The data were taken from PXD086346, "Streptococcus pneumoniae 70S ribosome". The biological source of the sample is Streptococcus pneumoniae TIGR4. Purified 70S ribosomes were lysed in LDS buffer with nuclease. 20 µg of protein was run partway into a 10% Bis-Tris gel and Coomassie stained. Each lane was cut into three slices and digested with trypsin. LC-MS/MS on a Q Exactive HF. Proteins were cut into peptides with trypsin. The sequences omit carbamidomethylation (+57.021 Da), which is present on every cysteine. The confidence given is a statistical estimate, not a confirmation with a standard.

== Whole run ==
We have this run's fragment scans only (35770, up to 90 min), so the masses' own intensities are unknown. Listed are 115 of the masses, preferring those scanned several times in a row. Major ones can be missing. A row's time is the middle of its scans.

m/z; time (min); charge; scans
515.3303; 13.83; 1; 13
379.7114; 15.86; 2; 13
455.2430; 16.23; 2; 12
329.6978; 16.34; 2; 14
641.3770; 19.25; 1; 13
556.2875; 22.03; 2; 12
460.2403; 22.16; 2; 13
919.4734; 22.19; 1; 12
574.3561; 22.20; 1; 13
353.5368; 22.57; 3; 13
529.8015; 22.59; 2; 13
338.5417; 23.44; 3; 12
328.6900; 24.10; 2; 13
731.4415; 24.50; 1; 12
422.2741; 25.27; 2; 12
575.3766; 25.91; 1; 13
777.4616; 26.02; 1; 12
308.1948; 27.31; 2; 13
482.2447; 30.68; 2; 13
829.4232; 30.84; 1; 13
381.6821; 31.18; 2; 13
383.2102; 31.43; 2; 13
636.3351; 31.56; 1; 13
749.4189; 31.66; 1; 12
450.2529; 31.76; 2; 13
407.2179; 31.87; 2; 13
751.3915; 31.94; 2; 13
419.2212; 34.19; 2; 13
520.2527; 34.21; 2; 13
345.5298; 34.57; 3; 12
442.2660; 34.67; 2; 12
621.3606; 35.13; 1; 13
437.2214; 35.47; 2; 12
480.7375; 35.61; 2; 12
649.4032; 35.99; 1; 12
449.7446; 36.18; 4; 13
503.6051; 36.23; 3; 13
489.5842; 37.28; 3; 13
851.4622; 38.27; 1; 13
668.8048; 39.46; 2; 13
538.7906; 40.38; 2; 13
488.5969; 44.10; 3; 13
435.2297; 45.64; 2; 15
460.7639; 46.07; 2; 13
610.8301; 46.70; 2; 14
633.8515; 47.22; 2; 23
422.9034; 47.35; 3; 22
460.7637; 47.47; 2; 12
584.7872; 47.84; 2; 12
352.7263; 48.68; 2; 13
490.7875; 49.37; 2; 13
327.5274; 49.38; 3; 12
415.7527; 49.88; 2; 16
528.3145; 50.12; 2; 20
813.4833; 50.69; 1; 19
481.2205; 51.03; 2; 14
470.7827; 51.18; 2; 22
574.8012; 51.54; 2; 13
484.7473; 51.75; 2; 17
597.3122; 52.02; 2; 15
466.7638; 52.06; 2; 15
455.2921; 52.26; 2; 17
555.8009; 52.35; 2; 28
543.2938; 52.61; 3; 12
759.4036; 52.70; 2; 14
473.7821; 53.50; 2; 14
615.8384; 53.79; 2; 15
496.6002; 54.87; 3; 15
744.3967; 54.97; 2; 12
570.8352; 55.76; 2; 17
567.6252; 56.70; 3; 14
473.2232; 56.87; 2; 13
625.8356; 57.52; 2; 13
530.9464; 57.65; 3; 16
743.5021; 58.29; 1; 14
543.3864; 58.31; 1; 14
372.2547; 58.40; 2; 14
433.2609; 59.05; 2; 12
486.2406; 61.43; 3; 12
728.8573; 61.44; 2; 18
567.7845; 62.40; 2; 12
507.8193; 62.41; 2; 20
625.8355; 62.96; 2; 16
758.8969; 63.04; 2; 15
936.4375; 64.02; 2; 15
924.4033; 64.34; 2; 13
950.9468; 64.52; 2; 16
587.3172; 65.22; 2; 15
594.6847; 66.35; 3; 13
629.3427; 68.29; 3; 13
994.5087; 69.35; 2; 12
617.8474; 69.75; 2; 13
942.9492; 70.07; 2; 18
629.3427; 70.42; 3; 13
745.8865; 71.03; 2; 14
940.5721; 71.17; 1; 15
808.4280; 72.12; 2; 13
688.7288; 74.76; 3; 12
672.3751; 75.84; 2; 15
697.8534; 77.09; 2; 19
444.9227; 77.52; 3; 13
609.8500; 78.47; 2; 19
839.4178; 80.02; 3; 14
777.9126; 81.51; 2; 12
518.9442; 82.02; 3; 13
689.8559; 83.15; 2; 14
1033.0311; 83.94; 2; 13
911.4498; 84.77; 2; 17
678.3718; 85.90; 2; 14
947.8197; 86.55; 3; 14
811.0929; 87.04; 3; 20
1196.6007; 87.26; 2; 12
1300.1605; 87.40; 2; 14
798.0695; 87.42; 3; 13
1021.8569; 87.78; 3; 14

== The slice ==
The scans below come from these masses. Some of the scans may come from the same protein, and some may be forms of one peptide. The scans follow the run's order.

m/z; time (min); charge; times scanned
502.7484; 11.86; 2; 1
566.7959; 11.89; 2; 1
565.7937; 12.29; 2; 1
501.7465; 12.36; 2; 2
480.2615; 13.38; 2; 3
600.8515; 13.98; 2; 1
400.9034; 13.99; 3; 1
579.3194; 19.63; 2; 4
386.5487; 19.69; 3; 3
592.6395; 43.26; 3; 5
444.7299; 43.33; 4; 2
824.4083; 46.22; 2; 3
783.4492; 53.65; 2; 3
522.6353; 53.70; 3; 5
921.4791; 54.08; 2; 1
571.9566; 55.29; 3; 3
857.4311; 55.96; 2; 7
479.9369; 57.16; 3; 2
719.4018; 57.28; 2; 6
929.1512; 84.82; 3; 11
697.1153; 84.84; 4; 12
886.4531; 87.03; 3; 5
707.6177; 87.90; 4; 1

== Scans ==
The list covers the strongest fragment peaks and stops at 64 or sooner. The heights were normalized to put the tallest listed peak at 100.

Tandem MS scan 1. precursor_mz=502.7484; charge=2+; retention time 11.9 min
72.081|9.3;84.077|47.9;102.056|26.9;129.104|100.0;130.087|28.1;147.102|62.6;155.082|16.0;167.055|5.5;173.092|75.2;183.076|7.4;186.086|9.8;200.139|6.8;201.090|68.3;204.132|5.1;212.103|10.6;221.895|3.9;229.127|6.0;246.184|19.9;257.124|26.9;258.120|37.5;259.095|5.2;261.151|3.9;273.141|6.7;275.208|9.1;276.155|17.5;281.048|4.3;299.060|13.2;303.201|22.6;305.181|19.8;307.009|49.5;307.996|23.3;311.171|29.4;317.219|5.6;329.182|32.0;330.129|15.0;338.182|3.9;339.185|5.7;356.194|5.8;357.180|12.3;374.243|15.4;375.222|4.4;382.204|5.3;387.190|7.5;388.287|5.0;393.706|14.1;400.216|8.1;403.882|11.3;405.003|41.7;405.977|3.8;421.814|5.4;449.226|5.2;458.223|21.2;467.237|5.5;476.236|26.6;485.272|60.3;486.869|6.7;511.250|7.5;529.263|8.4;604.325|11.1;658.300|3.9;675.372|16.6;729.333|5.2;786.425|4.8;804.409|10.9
Peak assignments: y2 (276.155), y4 (476.236), y5 (604.325), y6 (675.372), y6(2+) (338.182), y7 (804.409), y8(2+) (467.237), b2 (201.090), b3 (330.129), b5 (529.263), b7 (729.333), y1-18 (129.104), y1-17 (130.087), y3-18 (387.190), y4-18 (458.223), y6-18(2+) (329.182), y7-18(2+) (393.706), b2-18 (183.076), b5-18 (511.250), a2 (173.092), int. EAKA (400.216), imm E (102.056)
Call: AEEAKAEEK
Match confidence: confident, 99%

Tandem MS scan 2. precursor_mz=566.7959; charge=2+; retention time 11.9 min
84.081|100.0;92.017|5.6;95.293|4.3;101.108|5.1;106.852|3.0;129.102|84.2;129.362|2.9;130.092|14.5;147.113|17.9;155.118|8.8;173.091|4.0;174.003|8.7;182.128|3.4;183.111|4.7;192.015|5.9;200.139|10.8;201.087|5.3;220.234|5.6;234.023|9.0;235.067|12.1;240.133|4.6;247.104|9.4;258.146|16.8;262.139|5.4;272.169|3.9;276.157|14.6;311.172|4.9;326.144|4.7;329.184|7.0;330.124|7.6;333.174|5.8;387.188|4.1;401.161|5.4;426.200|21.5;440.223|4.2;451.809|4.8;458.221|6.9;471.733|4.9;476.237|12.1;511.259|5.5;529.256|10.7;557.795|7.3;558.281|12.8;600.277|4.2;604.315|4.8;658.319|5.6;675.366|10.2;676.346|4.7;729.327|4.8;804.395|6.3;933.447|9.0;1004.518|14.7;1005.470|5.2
Relative to scan 1, the neutral mass is about 128.09 Da heavier. Shared peaks include scan 1's y2, y4, y6 and y7. Moved by the same mass: that scan's b2 to 329.184 (b3 here), b3 to 458.221 (b4 here).
Peak assignments: y1 (147.113), y2 (276.157), y4 (476.237), y6 (675.366), y7 (804.395), y8 (933.447), b2 (200.139), b3 (329.184), b4 (458.221), b5 (529.256), y1-18 (129.102), y2-18 (258.146), y3-18 (387.188), b2-18 (182.128), b2-17 (183.111), b3-18 (311.172), b5-18 (511.259), a1 (101.108), precursor-18(2+) (557.795), precursor-17(2+) (558.281), imm K-17 (84.081)
Call: KAEEAKAEEK
Match confidence: confident, 99%

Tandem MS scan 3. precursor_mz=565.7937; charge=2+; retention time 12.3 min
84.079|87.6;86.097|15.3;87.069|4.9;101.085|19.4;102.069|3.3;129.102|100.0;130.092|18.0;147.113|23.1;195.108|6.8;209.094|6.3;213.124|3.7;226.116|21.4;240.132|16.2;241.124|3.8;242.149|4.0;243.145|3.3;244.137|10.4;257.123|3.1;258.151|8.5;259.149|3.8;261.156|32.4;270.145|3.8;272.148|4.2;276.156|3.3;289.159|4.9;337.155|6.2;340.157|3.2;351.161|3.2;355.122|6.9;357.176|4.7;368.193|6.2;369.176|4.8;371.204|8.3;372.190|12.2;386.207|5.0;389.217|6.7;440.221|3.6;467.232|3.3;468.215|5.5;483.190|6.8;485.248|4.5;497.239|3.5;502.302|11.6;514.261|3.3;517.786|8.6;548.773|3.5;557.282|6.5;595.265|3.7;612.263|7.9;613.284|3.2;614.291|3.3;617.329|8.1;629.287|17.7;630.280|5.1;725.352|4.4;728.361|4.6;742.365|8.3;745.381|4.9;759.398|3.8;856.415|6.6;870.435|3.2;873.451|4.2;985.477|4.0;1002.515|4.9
Peak assignments: y1 (147.113), y2 (261.156), y3 (389.217), y4 (502.302), y5 (617.329), y6 (745.381), y7 (873.451), b3 (386.207), b4 (514.261), b5 (629.287), b6 (742.365), b7 (870.435), y1-18 (129.102), y2-18 (243.145), y3-18 (371.204), y3-17 (372.190), y6-17 (728.361), y7-17 (856.415), y8-17 (985.477), b2-18 (240.132), b3-18 (368.193), b3-17 (369.176), b4-17 (497.239), b5-17 (612.263), b6-17 (725.352), precursor-17(2+) (557.282), int. QDL (357.176), imm L/I (86.097)
Call: KEQQDLQNK
Match confidence: confident, 99%

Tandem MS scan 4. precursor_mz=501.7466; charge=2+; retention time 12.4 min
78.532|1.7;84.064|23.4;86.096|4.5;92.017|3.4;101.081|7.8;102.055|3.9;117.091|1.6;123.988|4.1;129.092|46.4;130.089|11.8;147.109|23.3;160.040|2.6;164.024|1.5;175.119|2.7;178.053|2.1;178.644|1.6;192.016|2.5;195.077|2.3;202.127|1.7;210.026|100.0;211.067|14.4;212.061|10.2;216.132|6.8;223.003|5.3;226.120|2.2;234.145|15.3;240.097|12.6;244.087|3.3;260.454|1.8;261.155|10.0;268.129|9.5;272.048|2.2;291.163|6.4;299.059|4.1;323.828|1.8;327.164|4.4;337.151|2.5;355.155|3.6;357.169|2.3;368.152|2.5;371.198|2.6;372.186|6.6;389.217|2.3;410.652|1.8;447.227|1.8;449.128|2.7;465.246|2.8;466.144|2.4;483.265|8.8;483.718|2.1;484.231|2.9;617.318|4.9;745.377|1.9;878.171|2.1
Compared with scan 3, the neutral mass is about 128.09 Da lighter. Recurring here: scan 3's y2, y3, y5 and y6.
Peak assignments: y2 (261.155), y3 (389.217), y5 (617.318), y6 (745.377), y3-17 (372.186), b2-18 (240.097), b3-18 (368.152), a1 (102.055), imm L/I (86.096)
Call: EQQDLQNK
Match confidence: probable, 90%

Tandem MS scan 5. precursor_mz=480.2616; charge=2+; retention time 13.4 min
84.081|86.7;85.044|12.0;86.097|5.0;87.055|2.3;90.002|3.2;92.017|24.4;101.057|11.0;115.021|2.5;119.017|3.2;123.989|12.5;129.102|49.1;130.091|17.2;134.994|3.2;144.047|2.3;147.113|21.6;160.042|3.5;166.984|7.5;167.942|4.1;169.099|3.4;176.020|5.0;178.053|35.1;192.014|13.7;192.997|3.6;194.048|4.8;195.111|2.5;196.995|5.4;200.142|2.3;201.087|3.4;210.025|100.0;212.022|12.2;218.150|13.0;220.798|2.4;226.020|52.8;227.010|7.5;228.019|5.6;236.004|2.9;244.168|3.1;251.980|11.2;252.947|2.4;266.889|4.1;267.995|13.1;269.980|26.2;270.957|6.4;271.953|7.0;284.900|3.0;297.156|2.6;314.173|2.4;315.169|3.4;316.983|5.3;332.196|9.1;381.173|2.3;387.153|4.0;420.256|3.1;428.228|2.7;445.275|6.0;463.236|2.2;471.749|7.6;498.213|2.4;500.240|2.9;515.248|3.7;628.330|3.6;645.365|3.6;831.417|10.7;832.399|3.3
Peak assignments: y1 (147.113), y2 (218.150), y3 (332.196), y4 (445.275), y6 (645.365), y8 (831.417), b3 (315.169), b5 (515.248), b6 (628.330), y1-18 (129.102), y6-18(2+) (314.173), b2-17 (169.099), b3-18 (297.156), b5-17 (498.213), precursor-17(2+) (471.749), imm K-17 (84.081), imm L/I (86.097), imm N (87.055)
Call: KGEAELNAK
Match confidence: probable, 90%

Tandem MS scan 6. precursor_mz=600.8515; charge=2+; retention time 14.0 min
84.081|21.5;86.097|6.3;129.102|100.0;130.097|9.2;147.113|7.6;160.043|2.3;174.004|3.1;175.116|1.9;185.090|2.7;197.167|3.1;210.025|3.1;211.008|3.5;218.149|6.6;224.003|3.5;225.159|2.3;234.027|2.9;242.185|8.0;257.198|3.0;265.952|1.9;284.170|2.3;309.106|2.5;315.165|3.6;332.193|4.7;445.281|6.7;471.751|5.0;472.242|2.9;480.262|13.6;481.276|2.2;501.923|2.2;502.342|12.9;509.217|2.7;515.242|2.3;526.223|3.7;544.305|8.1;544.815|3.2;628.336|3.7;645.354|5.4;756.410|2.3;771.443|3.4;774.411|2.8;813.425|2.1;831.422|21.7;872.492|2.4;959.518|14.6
Against scan 5, the neutral mass is about 241.18 Da heavier. The peaks in common include scan 5's y1, y2, y3, y4, y6 and y8. Moved by the same mass: scan 5's b5 to 756.410 (b7 here).
Peak assignments: y1 (147.113), y2 (218.149), y3 (332.193), y4 (445.281), y6 (645.354), y7 (774.411), y8 (831.422), y9 (959.518), y9(2+) (480.262), y10(2+) (544.305), b2 (242.185), b7 (756.410), y1-18 (129.102), y3-17 (315.165), y6-17 (628.336), y8-18 (813.425), y9-17(2+) (471.751), b2-17 (225.159), imm K-17 (84.081), imm L/I (86.097)
Call: LKKGEAELNAK
Match confidence: confident, 99%

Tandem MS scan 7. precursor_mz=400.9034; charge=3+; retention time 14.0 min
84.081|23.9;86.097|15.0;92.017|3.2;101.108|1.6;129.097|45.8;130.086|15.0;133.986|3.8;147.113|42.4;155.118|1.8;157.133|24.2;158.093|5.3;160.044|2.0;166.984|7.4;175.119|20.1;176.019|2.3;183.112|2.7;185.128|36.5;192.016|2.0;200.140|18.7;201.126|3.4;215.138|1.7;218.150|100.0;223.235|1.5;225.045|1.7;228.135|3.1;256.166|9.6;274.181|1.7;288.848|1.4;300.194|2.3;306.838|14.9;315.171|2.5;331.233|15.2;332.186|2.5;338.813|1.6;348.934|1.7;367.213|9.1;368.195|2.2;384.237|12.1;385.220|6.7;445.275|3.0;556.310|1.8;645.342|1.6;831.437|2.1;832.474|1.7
The same neutral mass as scan 6, at another charge and at about the same time. The peaks in common include that scan's y1, y2, y3, y4 and y8.
Peak assignments: y1 (147.113), y2 (218.150), y3 (332.186), y4 (445.275), y8 (831.437), y1-17 (130.086), y2-18 (200.140), y2-17 (201.126), y3-17 (315.171), y5-18 (556.310), imm K-17 (84.081), imm L/I (86.097), imm K (101.108)
Call: LKKGEAELNAK
Match confidence: confident, 98%

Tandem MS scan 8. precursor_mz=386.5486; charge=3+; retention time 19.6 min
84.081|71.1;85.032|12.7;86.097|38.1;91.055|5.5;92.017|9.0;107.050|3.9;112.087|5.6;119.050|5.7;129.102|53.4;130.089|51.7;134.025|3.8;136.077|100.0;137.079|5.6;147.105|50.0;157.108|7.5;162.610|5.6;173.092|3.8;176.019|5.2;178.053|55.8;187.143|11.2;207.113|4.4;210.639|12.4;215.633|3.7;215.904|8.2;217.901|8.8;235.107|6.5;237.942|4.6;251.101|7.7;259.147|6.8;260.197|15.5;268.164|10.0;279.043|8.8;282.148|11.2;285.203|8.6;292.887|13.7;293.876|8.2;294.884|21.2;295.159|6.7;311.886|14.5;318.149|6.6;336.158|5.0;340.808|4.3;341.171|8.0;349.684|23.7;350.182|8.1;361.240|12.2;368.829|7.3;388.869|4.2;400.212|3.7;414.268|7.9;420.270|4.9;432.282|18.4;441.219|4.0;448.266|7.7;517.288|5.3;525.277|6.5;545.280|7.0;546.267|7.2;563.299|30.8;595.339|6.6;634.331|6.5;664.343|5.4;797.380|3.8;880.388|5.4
Peak assignments: y2 (260.197), y3 (361.240), y4 (432.282), y5 (595.339), b2 (285.203), b3 (448.266), b4 (563.299), b4(2+) (282.148), b6 (797.380), y1-18 (129.102), y1-17 (130.089), y4-18 (414.268), b3-18(2+) (215.633), b4-18 (545.280), b4-17 (546.267), b7-17(2+) (441.219), a3 (420.270), imm K-17 (84.081), imm L/I (86.097), imm R-17 (112.087), imm Y (136.077)
Call: RKYDYATLK
Match confidence: confident, 99%

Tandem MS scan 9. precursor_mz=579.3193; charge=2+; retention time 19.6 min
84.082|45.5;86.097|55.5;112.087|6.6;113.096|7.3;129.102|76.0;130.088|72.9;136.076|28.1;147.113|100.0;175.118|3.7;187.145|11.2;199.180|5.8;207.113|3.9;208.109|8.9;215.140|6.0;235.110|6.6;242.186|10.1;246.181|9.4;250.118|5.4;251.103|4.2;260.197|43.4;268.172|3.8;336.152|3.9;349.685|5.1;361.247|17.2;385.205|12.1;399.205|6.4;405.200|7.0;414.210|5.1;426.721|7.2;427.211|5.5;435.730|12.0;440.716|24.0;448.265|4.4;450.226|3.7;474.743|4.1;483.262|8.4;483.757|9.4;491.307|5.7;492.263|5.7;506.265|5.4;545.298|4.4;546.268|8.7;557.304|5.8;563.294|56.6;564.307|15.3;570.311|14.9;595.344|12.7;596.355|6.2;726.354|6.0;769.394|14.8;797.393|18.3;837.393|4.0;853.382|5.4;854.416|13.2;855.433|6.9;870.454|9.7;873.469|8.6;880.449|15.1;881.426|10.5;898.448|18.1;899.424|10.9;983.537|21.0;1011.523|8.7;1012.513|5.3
The same neutral mass as scan 8, at another charge and at about the same time. Recurring here: scan 8's b3, b4, b6, y2, y3 and y5.
Peak assignments: y1 (147.113), y2 (260.197), y3 (361.247), y5 (595.344), b3 (448.265), b4 (563.294), b5 (726.354), b6 (797.393), b6(2+) (399.205), b7 (898.448), b8 (1011.523), b8(2+) (506.265), y1-18 (129.102), y1-17 (130.088), y2-18 (242.186), y8-18(2+) (492.263), b4-17 (546.268), b7-18(2+) (440.716), a6 (769.394), precursor-18(2+) (570.311), int. TL-28 (187.145), int. TL (215.140), imm K-17 (84.082), imm L/I (86.097), imm R-17 (112.087), imm Y (136.076)
Call: RKYDYATLK
Match confidence: confident, 99%

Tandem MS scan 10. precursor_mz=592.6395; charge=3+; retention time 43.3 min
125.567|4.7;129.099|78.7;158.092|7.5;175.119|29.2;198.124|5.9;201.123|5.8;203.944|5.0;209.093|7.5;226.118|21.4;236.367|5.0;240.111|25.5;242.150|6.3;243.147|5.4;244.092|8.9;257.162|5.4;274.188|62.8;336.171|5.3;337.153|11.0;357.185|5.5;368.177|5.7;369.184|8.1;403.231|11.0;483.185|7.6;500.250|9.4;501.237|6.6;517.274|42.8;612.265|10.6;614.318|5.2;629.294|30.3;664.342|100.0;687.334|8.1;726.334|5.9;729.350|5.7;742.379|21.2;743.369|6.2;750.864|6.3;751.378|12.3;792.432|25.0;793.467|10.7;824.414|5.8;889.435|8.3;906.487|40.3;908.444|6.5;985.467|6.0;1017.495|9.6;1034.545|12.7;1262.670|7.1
Compared with scan 3, the neutral mass is about 645.32 Da heavier. The peaks in common include that scan's b5 and b6. Moved by the same mass: that scan's y1 to 792.432 (y6 here), y2 to 906.487 (y7 here), y3 to 1034.545 (y8 here), y5 to 1262.670 (y10 here).
Peak assignments: y1 (175.119), y2 (274.188), y3 (403.231), y4 (517.274), y5 (664.342), y6 (792.432), y7 (906.487), y8 (1034.545), y10 (1262.670), y13(2+) (824.414), b5 (629.294), b6 (742.379), b11(2+) (687.334), y1-17 (158.092), y2-17 (257.162), y4-17 (500.250), y7-17 (889.435), y8-17 (1017.495), y12-17(2+) (751.378), b3-17 (369.184), b5-17 (612.265), int. LQ (242.150), int. NK (243.147), int. QD (244.092)
Call: KEQQDLQNKFNEVR
Match confidence: confident, 99%

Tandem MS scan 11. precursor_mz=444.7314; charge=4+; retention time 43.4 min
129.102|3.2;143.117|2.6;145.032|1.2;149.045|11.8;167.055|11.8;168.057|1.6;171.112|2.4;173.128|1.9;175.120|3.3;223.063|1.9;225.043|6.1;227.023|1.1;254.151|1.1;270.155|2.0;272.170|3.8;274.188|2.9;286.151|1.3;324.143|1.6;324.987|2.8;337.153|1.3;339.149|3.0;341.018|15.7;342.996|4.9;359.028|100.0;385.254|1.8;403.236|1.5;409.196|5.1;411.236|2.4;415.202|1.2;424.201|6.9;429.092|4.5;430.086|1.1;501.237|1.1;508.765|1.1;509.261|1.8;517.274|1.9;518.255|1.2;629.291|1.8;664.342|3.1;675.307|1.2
The same neutral mass as scan 10, at another charge and at about the same time. The peaks in common include scan 10's b5, y1, y2, y3, y4 and y5.
Peak assignments: y1 (175.120), y2 (274.188), y3 (403.236), y4 (517.274), y5 (664.342), b5 (629.291), y8-18(2+) (508.765), y8-17(2+) (509.261)
Call: KEQQDLQNKFNEVR
Match confidence: probable, 90%

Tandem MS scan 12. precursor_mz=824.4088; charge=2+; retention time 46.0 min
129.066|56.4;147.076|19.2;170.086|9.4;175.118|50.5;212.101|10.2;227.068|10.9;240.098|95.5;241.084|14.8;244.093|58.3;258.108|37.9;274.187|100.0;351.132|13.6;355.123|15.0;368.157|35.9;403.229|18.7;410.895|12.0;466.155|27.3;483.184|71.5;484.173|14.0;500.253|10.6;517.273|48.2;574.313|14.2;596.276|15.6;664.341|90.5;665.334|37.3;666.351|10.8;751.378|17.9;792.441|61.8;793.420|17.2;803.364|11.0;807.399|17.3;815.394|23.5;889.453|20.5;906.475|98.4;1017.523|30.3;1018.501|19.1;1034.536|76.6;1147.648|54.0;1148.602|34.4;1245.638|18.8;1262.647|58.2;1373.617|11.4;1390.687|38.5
Against scan 11, this peptide measures about 128.09 Da lighter. Recurring here: scan 11's y1, y2, y3, y4 and y5.
Peak assignments: y1 (175.118), y2 (274.187), y3 (403.229), y4 (517.273), y5 (664.341), y6 (792.441), y7 (906.475), y8 (1034.536), y9(2+) (574.313), y10 (1262.647), b2 (258.108), y7-17 (889.453), y12-17(2+) (751.378), b2-18 (240.098), b2-17 (241.084), b3-18 (368.157), b4-18 (483.184), precursor-18(2+) (815.394), int. QD (244.093)
Call: EQQDLQNKFNEVR
Match confidence: confident, 99%

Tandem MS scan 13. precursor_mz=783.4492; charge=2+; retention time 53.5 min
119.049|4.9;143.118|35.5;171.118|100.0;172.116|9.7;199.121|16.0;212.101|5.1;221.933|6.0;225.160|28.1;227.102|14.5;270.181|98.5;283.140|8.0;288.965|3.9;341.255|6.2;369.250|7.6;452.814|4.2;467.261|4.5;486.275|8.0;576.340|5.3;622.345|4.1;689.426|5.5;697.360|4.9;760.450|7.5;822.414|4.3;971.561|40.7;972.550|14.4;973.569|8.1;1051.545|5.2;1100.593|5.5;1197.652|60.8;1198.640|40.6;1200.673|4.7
Peak assignments: y5 (576.340), y6 (689.426), y7 (760.450), y9 (971.561), y9(2+) (486.275), y10 (1100.593), y11 (1197.652), b3 (270.181), b4 (369.250), b10-18 (972.550), a2 (143.118), a4 (341.255), int. PN (212.101), int. PE (227.102), int. PNA (283.140), int. PNALA (467.261)
Call: AVVVPEPNALAETKK
Match confidence: confident, 99%

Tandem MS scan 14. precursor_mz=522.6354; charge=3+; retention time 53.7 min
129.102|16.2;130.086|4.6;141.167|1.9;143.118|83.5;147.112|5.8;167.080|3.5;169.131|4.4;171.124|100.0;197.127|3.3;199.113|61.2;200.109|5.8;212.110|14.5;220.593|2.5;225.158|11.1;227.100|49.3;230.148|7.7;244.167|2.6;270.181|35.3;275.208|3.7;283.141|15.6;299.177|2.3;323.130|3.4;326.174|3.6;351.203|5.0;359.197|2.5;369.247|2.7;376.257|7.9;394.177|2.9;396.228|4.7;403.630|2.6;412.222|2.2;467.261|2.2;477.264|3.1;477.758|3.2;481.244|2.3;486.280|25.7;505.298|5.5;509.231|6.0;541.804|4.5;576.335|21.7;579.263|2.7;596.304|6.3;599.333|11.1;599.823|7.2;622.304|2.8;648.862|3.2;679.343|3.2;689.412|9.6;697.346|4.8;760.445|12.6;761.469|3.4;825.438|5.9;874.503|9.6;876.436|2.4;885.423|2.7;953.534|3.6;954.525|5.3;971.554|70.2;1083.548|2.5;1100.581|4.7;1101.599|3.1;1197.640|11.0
The same neutral mass as scan 13, at another charge and at about the same time. Shared peaks include that scan's b4, y5, y6, y7, y9, y9(2+), y10 and y11.
Peak assignments: y1 (147.112), y2 (275.208), y3 (376.257), y4 (505.298), y5 (576.335), y6 (689.412), y7 (760.445), y8 (874.503), y9 (971.554), y9(2+) (486.280), y10 (1100.581), y11 (1197.640), y11(2+) (599.333), y12(2+) (648.862), b3 (270.181), b4 (369.247), y1-18 (129.102), y1-17 (130.086), y9-18 (953.534), y9-17 (954.525), y9-17(2+) (477.758), y10-17 (1083.548), y10-18(2+) (541.804), a2 (143.118), int. VP (197.127), int. TK (230.148), int. PNA (283.141), int. VPE (326.174), int. PNALA (467.261), int. PNALAE (596.304)
Call: AVVVPEPNALAETKK
Match confidence: confident, 99%

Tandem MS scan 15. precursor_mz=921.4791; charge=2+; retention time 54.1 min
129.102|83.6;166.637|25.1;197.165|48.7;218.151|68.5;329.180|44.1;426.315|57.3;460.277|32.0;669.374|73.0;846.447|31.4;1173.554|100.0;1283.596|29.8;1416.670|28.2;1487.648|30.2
Peak assignments: y2 (218.151), y4 (460.277), y8 (846.447), y11 (1173.554), y14 (1416.670), b4 (426.315), b13 (1283.596), y1-18 (129.102), y3-18 (329.180)
Call: KLLAGADPDDGTEVIEAK
Match confidence: probable, 90%

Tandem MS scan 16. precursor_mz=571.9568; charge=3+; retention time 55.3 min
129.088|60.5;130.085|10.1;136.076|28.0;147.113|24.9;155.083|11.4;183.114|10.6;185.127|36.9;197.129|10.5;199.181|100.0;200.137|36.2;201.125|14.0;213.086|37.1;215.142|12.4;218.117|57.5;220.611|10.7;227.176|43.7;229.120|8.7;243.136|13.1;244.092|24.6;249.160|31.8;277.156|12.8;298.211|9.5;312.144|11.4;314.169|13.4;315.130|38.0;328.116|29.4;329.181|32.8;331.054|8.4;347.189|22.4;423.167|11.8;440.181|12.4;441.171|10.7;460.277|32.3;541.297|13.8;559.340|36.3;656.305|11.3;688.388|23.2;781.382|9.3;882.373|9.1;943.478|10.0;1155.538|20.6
Peak assignments: y1 (147.113), y3 (347.189), y4 (460.277), y5 (559.340), y6 (688.388), b2 (227.176), b3 (298.211), b6 (541.297), b12 (1155.538), y1-17 (130.085), y2-18 (200.137), y2-17 (201.125), y3-18 (329.181), y9-18 (943.478), a2 (199.181), int. LA (185.127), int. DP (213.086), int. EV (229.120), int. GAD (244.092), int. IEA (314.169), int. AGAD (315.130), int. DPD (328.116)
Call: LLAGADPDDGTEVIEAK
Match confidence: confident, 99%

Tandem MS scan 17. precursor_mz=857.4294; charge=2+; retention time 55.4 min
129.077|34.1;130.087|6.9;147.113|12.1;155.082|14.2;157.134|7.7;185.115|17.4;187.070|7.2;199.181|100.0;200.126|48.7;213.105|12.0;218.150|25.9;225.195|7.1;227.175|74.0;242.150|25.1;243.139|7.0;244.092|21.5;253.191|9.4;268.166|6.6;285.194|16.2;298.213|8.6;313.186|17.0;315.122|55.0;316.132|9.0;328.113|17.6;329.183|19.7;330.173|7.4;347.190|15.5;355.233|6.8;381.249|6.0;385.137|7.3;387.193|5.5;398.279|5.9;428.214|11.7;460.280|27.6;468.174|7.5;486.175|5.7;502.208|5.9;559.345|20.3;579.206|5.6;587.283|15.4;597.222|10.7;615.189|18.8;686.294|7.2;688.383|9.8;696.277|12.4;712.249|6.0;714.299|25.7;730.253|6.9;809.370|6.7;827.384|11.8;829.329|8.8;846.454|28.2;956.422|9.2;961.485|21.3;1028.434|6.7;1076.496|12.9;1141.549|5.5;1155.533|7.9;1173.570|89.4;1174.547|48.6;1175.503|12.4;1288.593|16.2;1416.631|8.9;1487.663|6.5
Same neutral mass as scan 16, in a different charge state and at about the same time. The peaks in common include that scan's b2, b3, b12, y1, y3, y4, y5 and y6.
Peak assignments: y1 (147.113), y2 (218.150), y3 (347.190), y4 (460.280), y5 (559.345), y6 (688.383), y8 (846.454), y9 (961.485), y10 (1076.496), y11 (1173.570), y11(2+) (587.283), y12 (1288.593), y14 (1416.631), y15 (1487.663), b2 (227.175), b3 (298.213), b4 (355.233), b12 (1155.533), y1-17 (130.087), y3-18 (329.183), a2 (199.181), int. AD (187.070), int. LAG (242.150), int. GAD (244.092), int. LAGA (313.186), int. DPD (328.113), int. PDDG (385.137)
Call: LLAGADPDDGTEVIEAK
Match confidence: confident, 99%

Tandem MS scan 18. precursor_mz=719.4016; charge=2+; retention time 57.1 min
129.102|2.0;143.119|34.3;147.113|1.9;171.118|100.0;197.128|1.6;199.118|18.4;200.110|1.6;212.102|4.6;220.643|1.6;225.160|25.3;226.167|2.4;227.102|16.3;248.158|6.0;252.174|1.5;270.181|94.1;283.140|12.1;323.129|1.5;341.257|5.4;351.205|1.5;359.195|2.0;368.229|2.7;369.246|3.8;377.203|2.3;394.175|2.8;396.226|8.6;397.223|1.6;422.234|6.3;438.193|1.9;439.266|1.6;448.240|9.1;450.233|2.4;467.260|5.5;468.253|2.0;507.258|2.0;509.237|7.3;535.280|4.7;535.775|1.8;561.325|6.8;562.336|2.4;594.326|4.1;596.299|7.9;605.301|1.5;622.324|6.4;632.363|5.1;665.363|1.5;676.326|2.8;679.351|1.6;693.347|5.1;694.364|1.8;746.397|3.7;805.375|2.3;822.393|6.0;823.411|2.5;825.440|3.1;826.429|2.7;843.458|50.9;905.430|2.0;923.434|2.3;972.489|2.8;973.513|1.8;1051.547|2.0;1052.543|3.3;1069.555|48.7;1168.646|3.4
Compared with scan 13, this peptide measures about 128.10 Da lighter. Recurring here: scan 13's b3 and b4. Moved by the same mass, divided by the ion's charge: that scan's y5 to 448.240 (y4 here), y6 to 561.325 (y5 here), y7 to 632.363 (y6 here), y9 to 843.458 (y8 here), y9(2+) to 422.234 (y8(2+) here).
Peak assignments: y1 (147.113), y2 (248.158), y3 (377.203), y4 (448.240), y5 (561.325), y6 (632.363), y7 (746.397), y8 (843.458), y8(2+) (422.234), y9 (972.489), y10 (1069.555), y10(2+) (535.280), b3 (270.181), b4 (369.246), y1-18 (129.102), y3-18 (359.195), y8-18 (825.440), y8-17 (826.429), y10-18 (1051.547), y10-17 (1052.543), b3-18 (252.174), a2 (143.119), a4 (341.257), int. VP (197.128), int. PN (212.102), int. PE (227.102), int. PNA (283.140), int. PNAL (396.226), int. PNALA (467.260), int. PEPNA (509.237), int. PEPNAL (622.324)
Call: AVVVPEPNALAETK
Match confidence: confident, 99%

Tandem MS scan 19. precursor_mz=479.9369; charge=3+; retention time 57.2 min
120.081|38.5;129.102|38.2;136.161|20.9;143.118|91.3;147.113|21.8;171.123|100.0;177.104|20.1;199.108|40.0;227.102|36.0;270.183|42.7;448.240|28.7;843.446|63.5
The same neutral mass as scan 18, in a different charge state and at about the same time. Shared peaks include scan 18's b3, y1, y4 and y8.
Peak assignments: y1 (147.113), y4 (448.240), y8 (843.446), b3 (270.183), y1-18 (129.102), a2 (143.118), int. PE-28 (199.108), int. PE (227.102)
Call: AVVVPEPNALAETK
Match confidence: probable, 90%

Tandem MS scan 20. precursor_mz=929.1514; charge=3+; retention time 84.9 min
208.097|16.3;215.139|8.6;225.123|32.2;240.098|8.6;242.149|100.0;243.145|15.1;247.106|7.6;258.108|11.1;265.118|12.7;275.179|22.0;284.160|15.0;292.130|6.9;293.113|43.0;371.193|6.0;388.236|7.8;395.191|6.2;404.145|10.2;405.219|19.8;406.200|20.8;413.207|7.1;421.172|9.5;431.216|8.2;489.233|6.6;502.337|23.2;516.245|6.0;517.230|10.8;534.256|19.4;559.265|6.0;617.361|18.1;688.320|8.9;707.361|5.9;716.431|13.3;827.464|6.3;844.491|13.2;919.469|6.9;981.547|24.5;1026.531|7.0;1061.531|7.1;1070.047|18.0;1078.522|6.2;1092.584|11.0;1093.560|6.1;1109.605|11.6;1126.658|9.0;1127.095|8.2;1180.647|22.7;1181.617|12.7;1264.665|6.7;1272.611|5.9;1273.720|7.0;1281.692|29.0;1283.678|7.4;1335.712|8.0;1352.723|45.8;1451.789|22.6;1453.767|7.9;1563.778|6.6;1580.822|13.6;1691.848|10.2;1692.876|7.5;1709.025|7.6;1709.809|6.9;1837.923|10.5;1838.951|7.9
Peak assignments: y4 (502.337), y5 (617.361), y6 (716.431), y7 (844.491), y8 (981.547), y9 (1109.605), y10 (1180.647), y11 (1281.692), y12 (1352.723), y13 (1451.789), y14 (1580.822), y16 (1837.923), y16(2+) (919.469), y18(2+) (1026.531), y19(2+) (1070.047), b2 (242.149), b3 (405.219), b4 (534.256), y7-17 (827.464), y9-17 (1092.584), y11-17 (1264.665), y12-17 (1335.712), y15-17 (1691.848), y19-17(2+) (1061.531), b2-17 (225.123), b4-18 (516.245), b4-17 (517.230), int. TL (215.139), int. EQ-18 (240.098), int. EQ (258.108), int. YE-28 (265.118), int. QY (292.130), int. YE (293.113), int. LEQ (371.193), int. QYE (421.172), int. EIST (431.216)
Call: LQYEISTLEQEVATAQHQVDNLKK
Match confidence: confident, 99%

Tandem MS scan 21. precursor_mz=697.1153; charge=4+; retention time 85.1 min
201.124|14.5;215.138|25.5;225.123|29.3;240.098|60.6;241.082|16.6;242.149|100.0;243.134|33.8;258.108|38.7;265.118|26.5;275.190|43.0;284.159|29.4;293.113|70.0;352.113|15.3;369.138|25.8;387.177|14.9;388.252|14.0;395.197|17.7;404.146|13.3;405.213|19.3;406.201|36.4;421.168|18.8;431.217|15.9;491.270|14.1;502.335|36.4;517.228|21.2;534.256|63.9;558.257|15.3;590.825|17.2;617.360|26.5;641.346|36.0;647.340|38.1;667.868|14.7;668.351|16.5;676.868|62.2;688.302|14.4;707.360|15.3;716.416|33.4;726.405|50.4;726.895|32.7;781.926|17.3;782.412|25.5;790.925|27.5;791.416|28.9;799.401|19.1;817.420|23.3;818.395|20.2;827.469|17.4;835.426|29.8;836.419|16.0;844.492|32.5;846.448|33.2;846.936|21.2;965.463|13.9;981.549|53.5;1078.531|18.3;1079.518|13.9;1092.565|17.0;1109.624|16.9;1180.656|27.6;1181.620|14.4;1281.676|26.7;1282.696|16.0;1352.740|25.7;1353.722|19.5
The same neutral mass as scan 20, at another charge and at about the same time. Shared peaks include that scan's y5, y6, y7, y8, y9, y10, y11 and y12.
Peak assignments: y4 (502.335), y5 (617.360), y6 (716.416), y7 (844.492), y8 (981.549), y8(2+) (491.270), y9 (1109.624), y10 (1180.656), y10(2+) (590.825), y11 (1281.676), y11(2+) (641.346), y12 (1352.740), y12(2+) (676.868), y13(2+) (726.405), y14(2+) (790.925), b2 (242.149), b3 (405.213), b4 (534.256), b5 (647.340), b7 (835.426), y7-17 (827.469), y9-17 (1092.565), y12-18(2+) (667.868), y12-17(2+) (668.351), y14-18(2+) (781.926), y14-17(2+) (782.412), y15-17(2+) (846.448), b2-17 (225.123), b4-17 (517.228), b7-18 (817.420), b7-17 (818.395), int. IS (201.124), int. TL (215.138), int. EQ-18 (240.098), int. EI (243.134), int. EQ (258.108), int. YE-28 (265.118), int. YE (293.113), int. EIST (431.217)
Call: LQYEISTLEQEVATAQHQVDNLKK
Match confidence: confident, 99%

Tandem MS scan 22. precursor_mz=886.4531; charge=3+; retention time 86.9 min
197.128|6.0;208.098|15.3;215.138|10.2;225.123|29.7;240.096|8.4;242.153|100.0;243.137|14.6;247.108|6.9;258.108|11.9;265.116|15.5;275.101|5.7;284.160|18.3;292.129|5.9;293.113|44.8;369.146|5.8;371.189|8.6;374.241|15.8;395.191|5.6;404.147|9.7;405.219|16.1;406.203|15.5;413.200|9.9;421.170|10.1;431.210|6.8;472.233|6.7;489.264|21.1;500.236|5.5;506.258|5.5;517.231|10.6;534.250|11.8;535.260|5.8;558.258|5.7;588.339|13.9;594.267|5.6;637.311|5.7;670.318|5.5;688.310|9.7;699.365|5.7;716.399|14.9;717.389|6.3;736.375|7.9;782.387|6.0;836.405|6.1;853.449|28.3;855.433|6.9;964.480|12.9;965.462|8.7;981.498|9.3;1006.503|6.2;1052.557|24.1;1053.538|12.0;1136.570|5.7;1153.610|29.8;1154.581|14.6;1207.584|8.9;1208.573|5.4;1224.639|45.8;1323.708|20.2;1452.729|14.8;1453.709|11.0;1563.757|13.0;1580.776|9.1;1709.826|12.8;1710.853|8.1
Compared with scan 21, the neutral mass is about 128.09 Da lighter. Shared peaks include that scan's b2, b3 and b4. Shifted by that mass: that scan's y4 to 374.241 (y3 here), y5 to 489.264 (y4 here), y7 to 716.399 (y6 here), y8 to 853.449 (y7 here), y10 to 1052.557 (y9 here).
Peak assignments: y3 (374.241), y4 (489.264), y5 (588.339), y6 (716.399), y7 (853.449), y8 (981.498), y9 (1052.557), y10 (1153.610), y11 (1224.639), y12 (1323.708), y13 (1452.729), y14 (1580.776), y15 (1709.826), y15(2+) (855.433), b2 (242.153), b3 (405.219), b4 (534.250), y4-17 (472.233), y6-17 (699.365), y8-17 (964.480), y10-17 (1136.570), y11-17 (1207.584), y14-17 (1563.757), y14-17(2+) (782.387), y19-18(2+) (1053.538), b2-17 (225.123), b4-17 (517.231), int. TL-18 (197.128), int. TL (215.138), int. EI (243.137), int. EQ (258.108), int. QY (292.129), int. YE (293.113), int. LEQE (500.236)
Call: LQYEISTLEQEVATAQHQVDNLK
Match confidence: confident, 99%

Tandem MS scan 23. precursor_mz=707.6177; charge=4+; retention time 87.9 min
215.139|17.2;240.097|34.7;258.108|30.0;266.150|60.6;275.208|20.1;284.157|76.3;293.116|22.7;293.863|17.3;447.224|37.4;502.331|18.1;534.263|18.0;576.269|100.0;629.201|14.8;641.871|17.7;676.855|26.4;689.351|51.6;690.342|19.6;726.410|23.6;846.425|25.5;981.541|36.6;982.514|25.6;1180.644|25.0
Peak assignments: y2 (275.208), y4 (502.331), y8 (981.541), y10 (1180.644), y12(2+) (676.855), y13(2+) (726.410), b2 (284.157), b3 (447.224), b4 (576.269), b5 (689.351), y15-17(2+) (846.425), b2-18 (266.150), int. TL (215.139), int. EQ-18 (240.097), int. EQ (258.108), int. YE (293.116)
Call: (ac)-LQYEISTLEQEVATAQHQVDNLKK
Match confidence: possible, 40%

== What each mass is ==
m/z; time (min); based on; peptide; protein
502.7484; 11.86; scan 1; AEEAKAEEK; pspA
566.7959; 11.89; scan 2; KAEEAKAEEK; pspA
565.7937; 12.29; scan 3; KEQQDLQNK; pspA
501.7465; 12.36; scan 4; EQQDLQNK; pspA
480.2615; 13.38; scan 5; KGEAELNAK; pspA
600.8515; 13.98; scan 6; LKKGEAELNAK; pspA
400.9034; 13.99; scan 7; LKKGEAELNAK; pspA
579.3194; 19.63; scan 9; RKYDYATLK; pspA
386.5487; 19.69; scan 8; RKYDYATLK; pspA
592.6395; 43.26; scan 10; KEQQDLQNKFNEVR; pspA
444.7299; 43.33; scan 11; KEQQDLQNKFNEVR; pspA
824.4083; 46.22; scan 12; EQQDLQNKFNEVR; pspA
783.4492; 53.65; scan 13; AVVVPEPNALAETKK; pspA
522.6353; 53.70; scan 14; AVVVPEPNALAETKK; pspA
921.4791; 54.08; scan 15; KLLAGADPDDGTEVIEAK; pspA
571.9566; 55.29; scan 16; LLAGADPDDGTEVIEAK; pspA
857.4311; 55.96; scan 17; LLAGADPDDGTEVIEAK; pspA
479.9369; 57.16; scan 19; AVVVPEPNALAETK; pspA
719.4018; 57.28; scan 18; AVVVPEPNALAETK; pspA
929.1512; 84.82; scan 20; LQYEISTLEQEVATAQHQVDNLKK; pspA
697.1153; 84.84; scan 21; LQYEISTLEQEVATAQHQVDNLKK; pspA
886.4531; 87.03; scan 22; LQYEISTLEQEVATAQHQVDNLK; pspA
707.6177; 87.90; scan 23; (ac)-LQYEISTLEQEVATAQHQVDNLKK (only a guess); pspA, if the peptide is right

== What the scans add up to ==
- Scans 1, 2, 3, 4, 5, 6, 7, 8, 9, 10, 11, 12, 13, 14, 15, 16, 17, 18, 19, 20, 21 and 22: 15 peptides of Pneumococcal surface protein A (pspA, A0A0H2UMZ8). These scans cover residues 142-180, 184-192 and 210-261 of its 744 residues. Scan 23 may belong here too.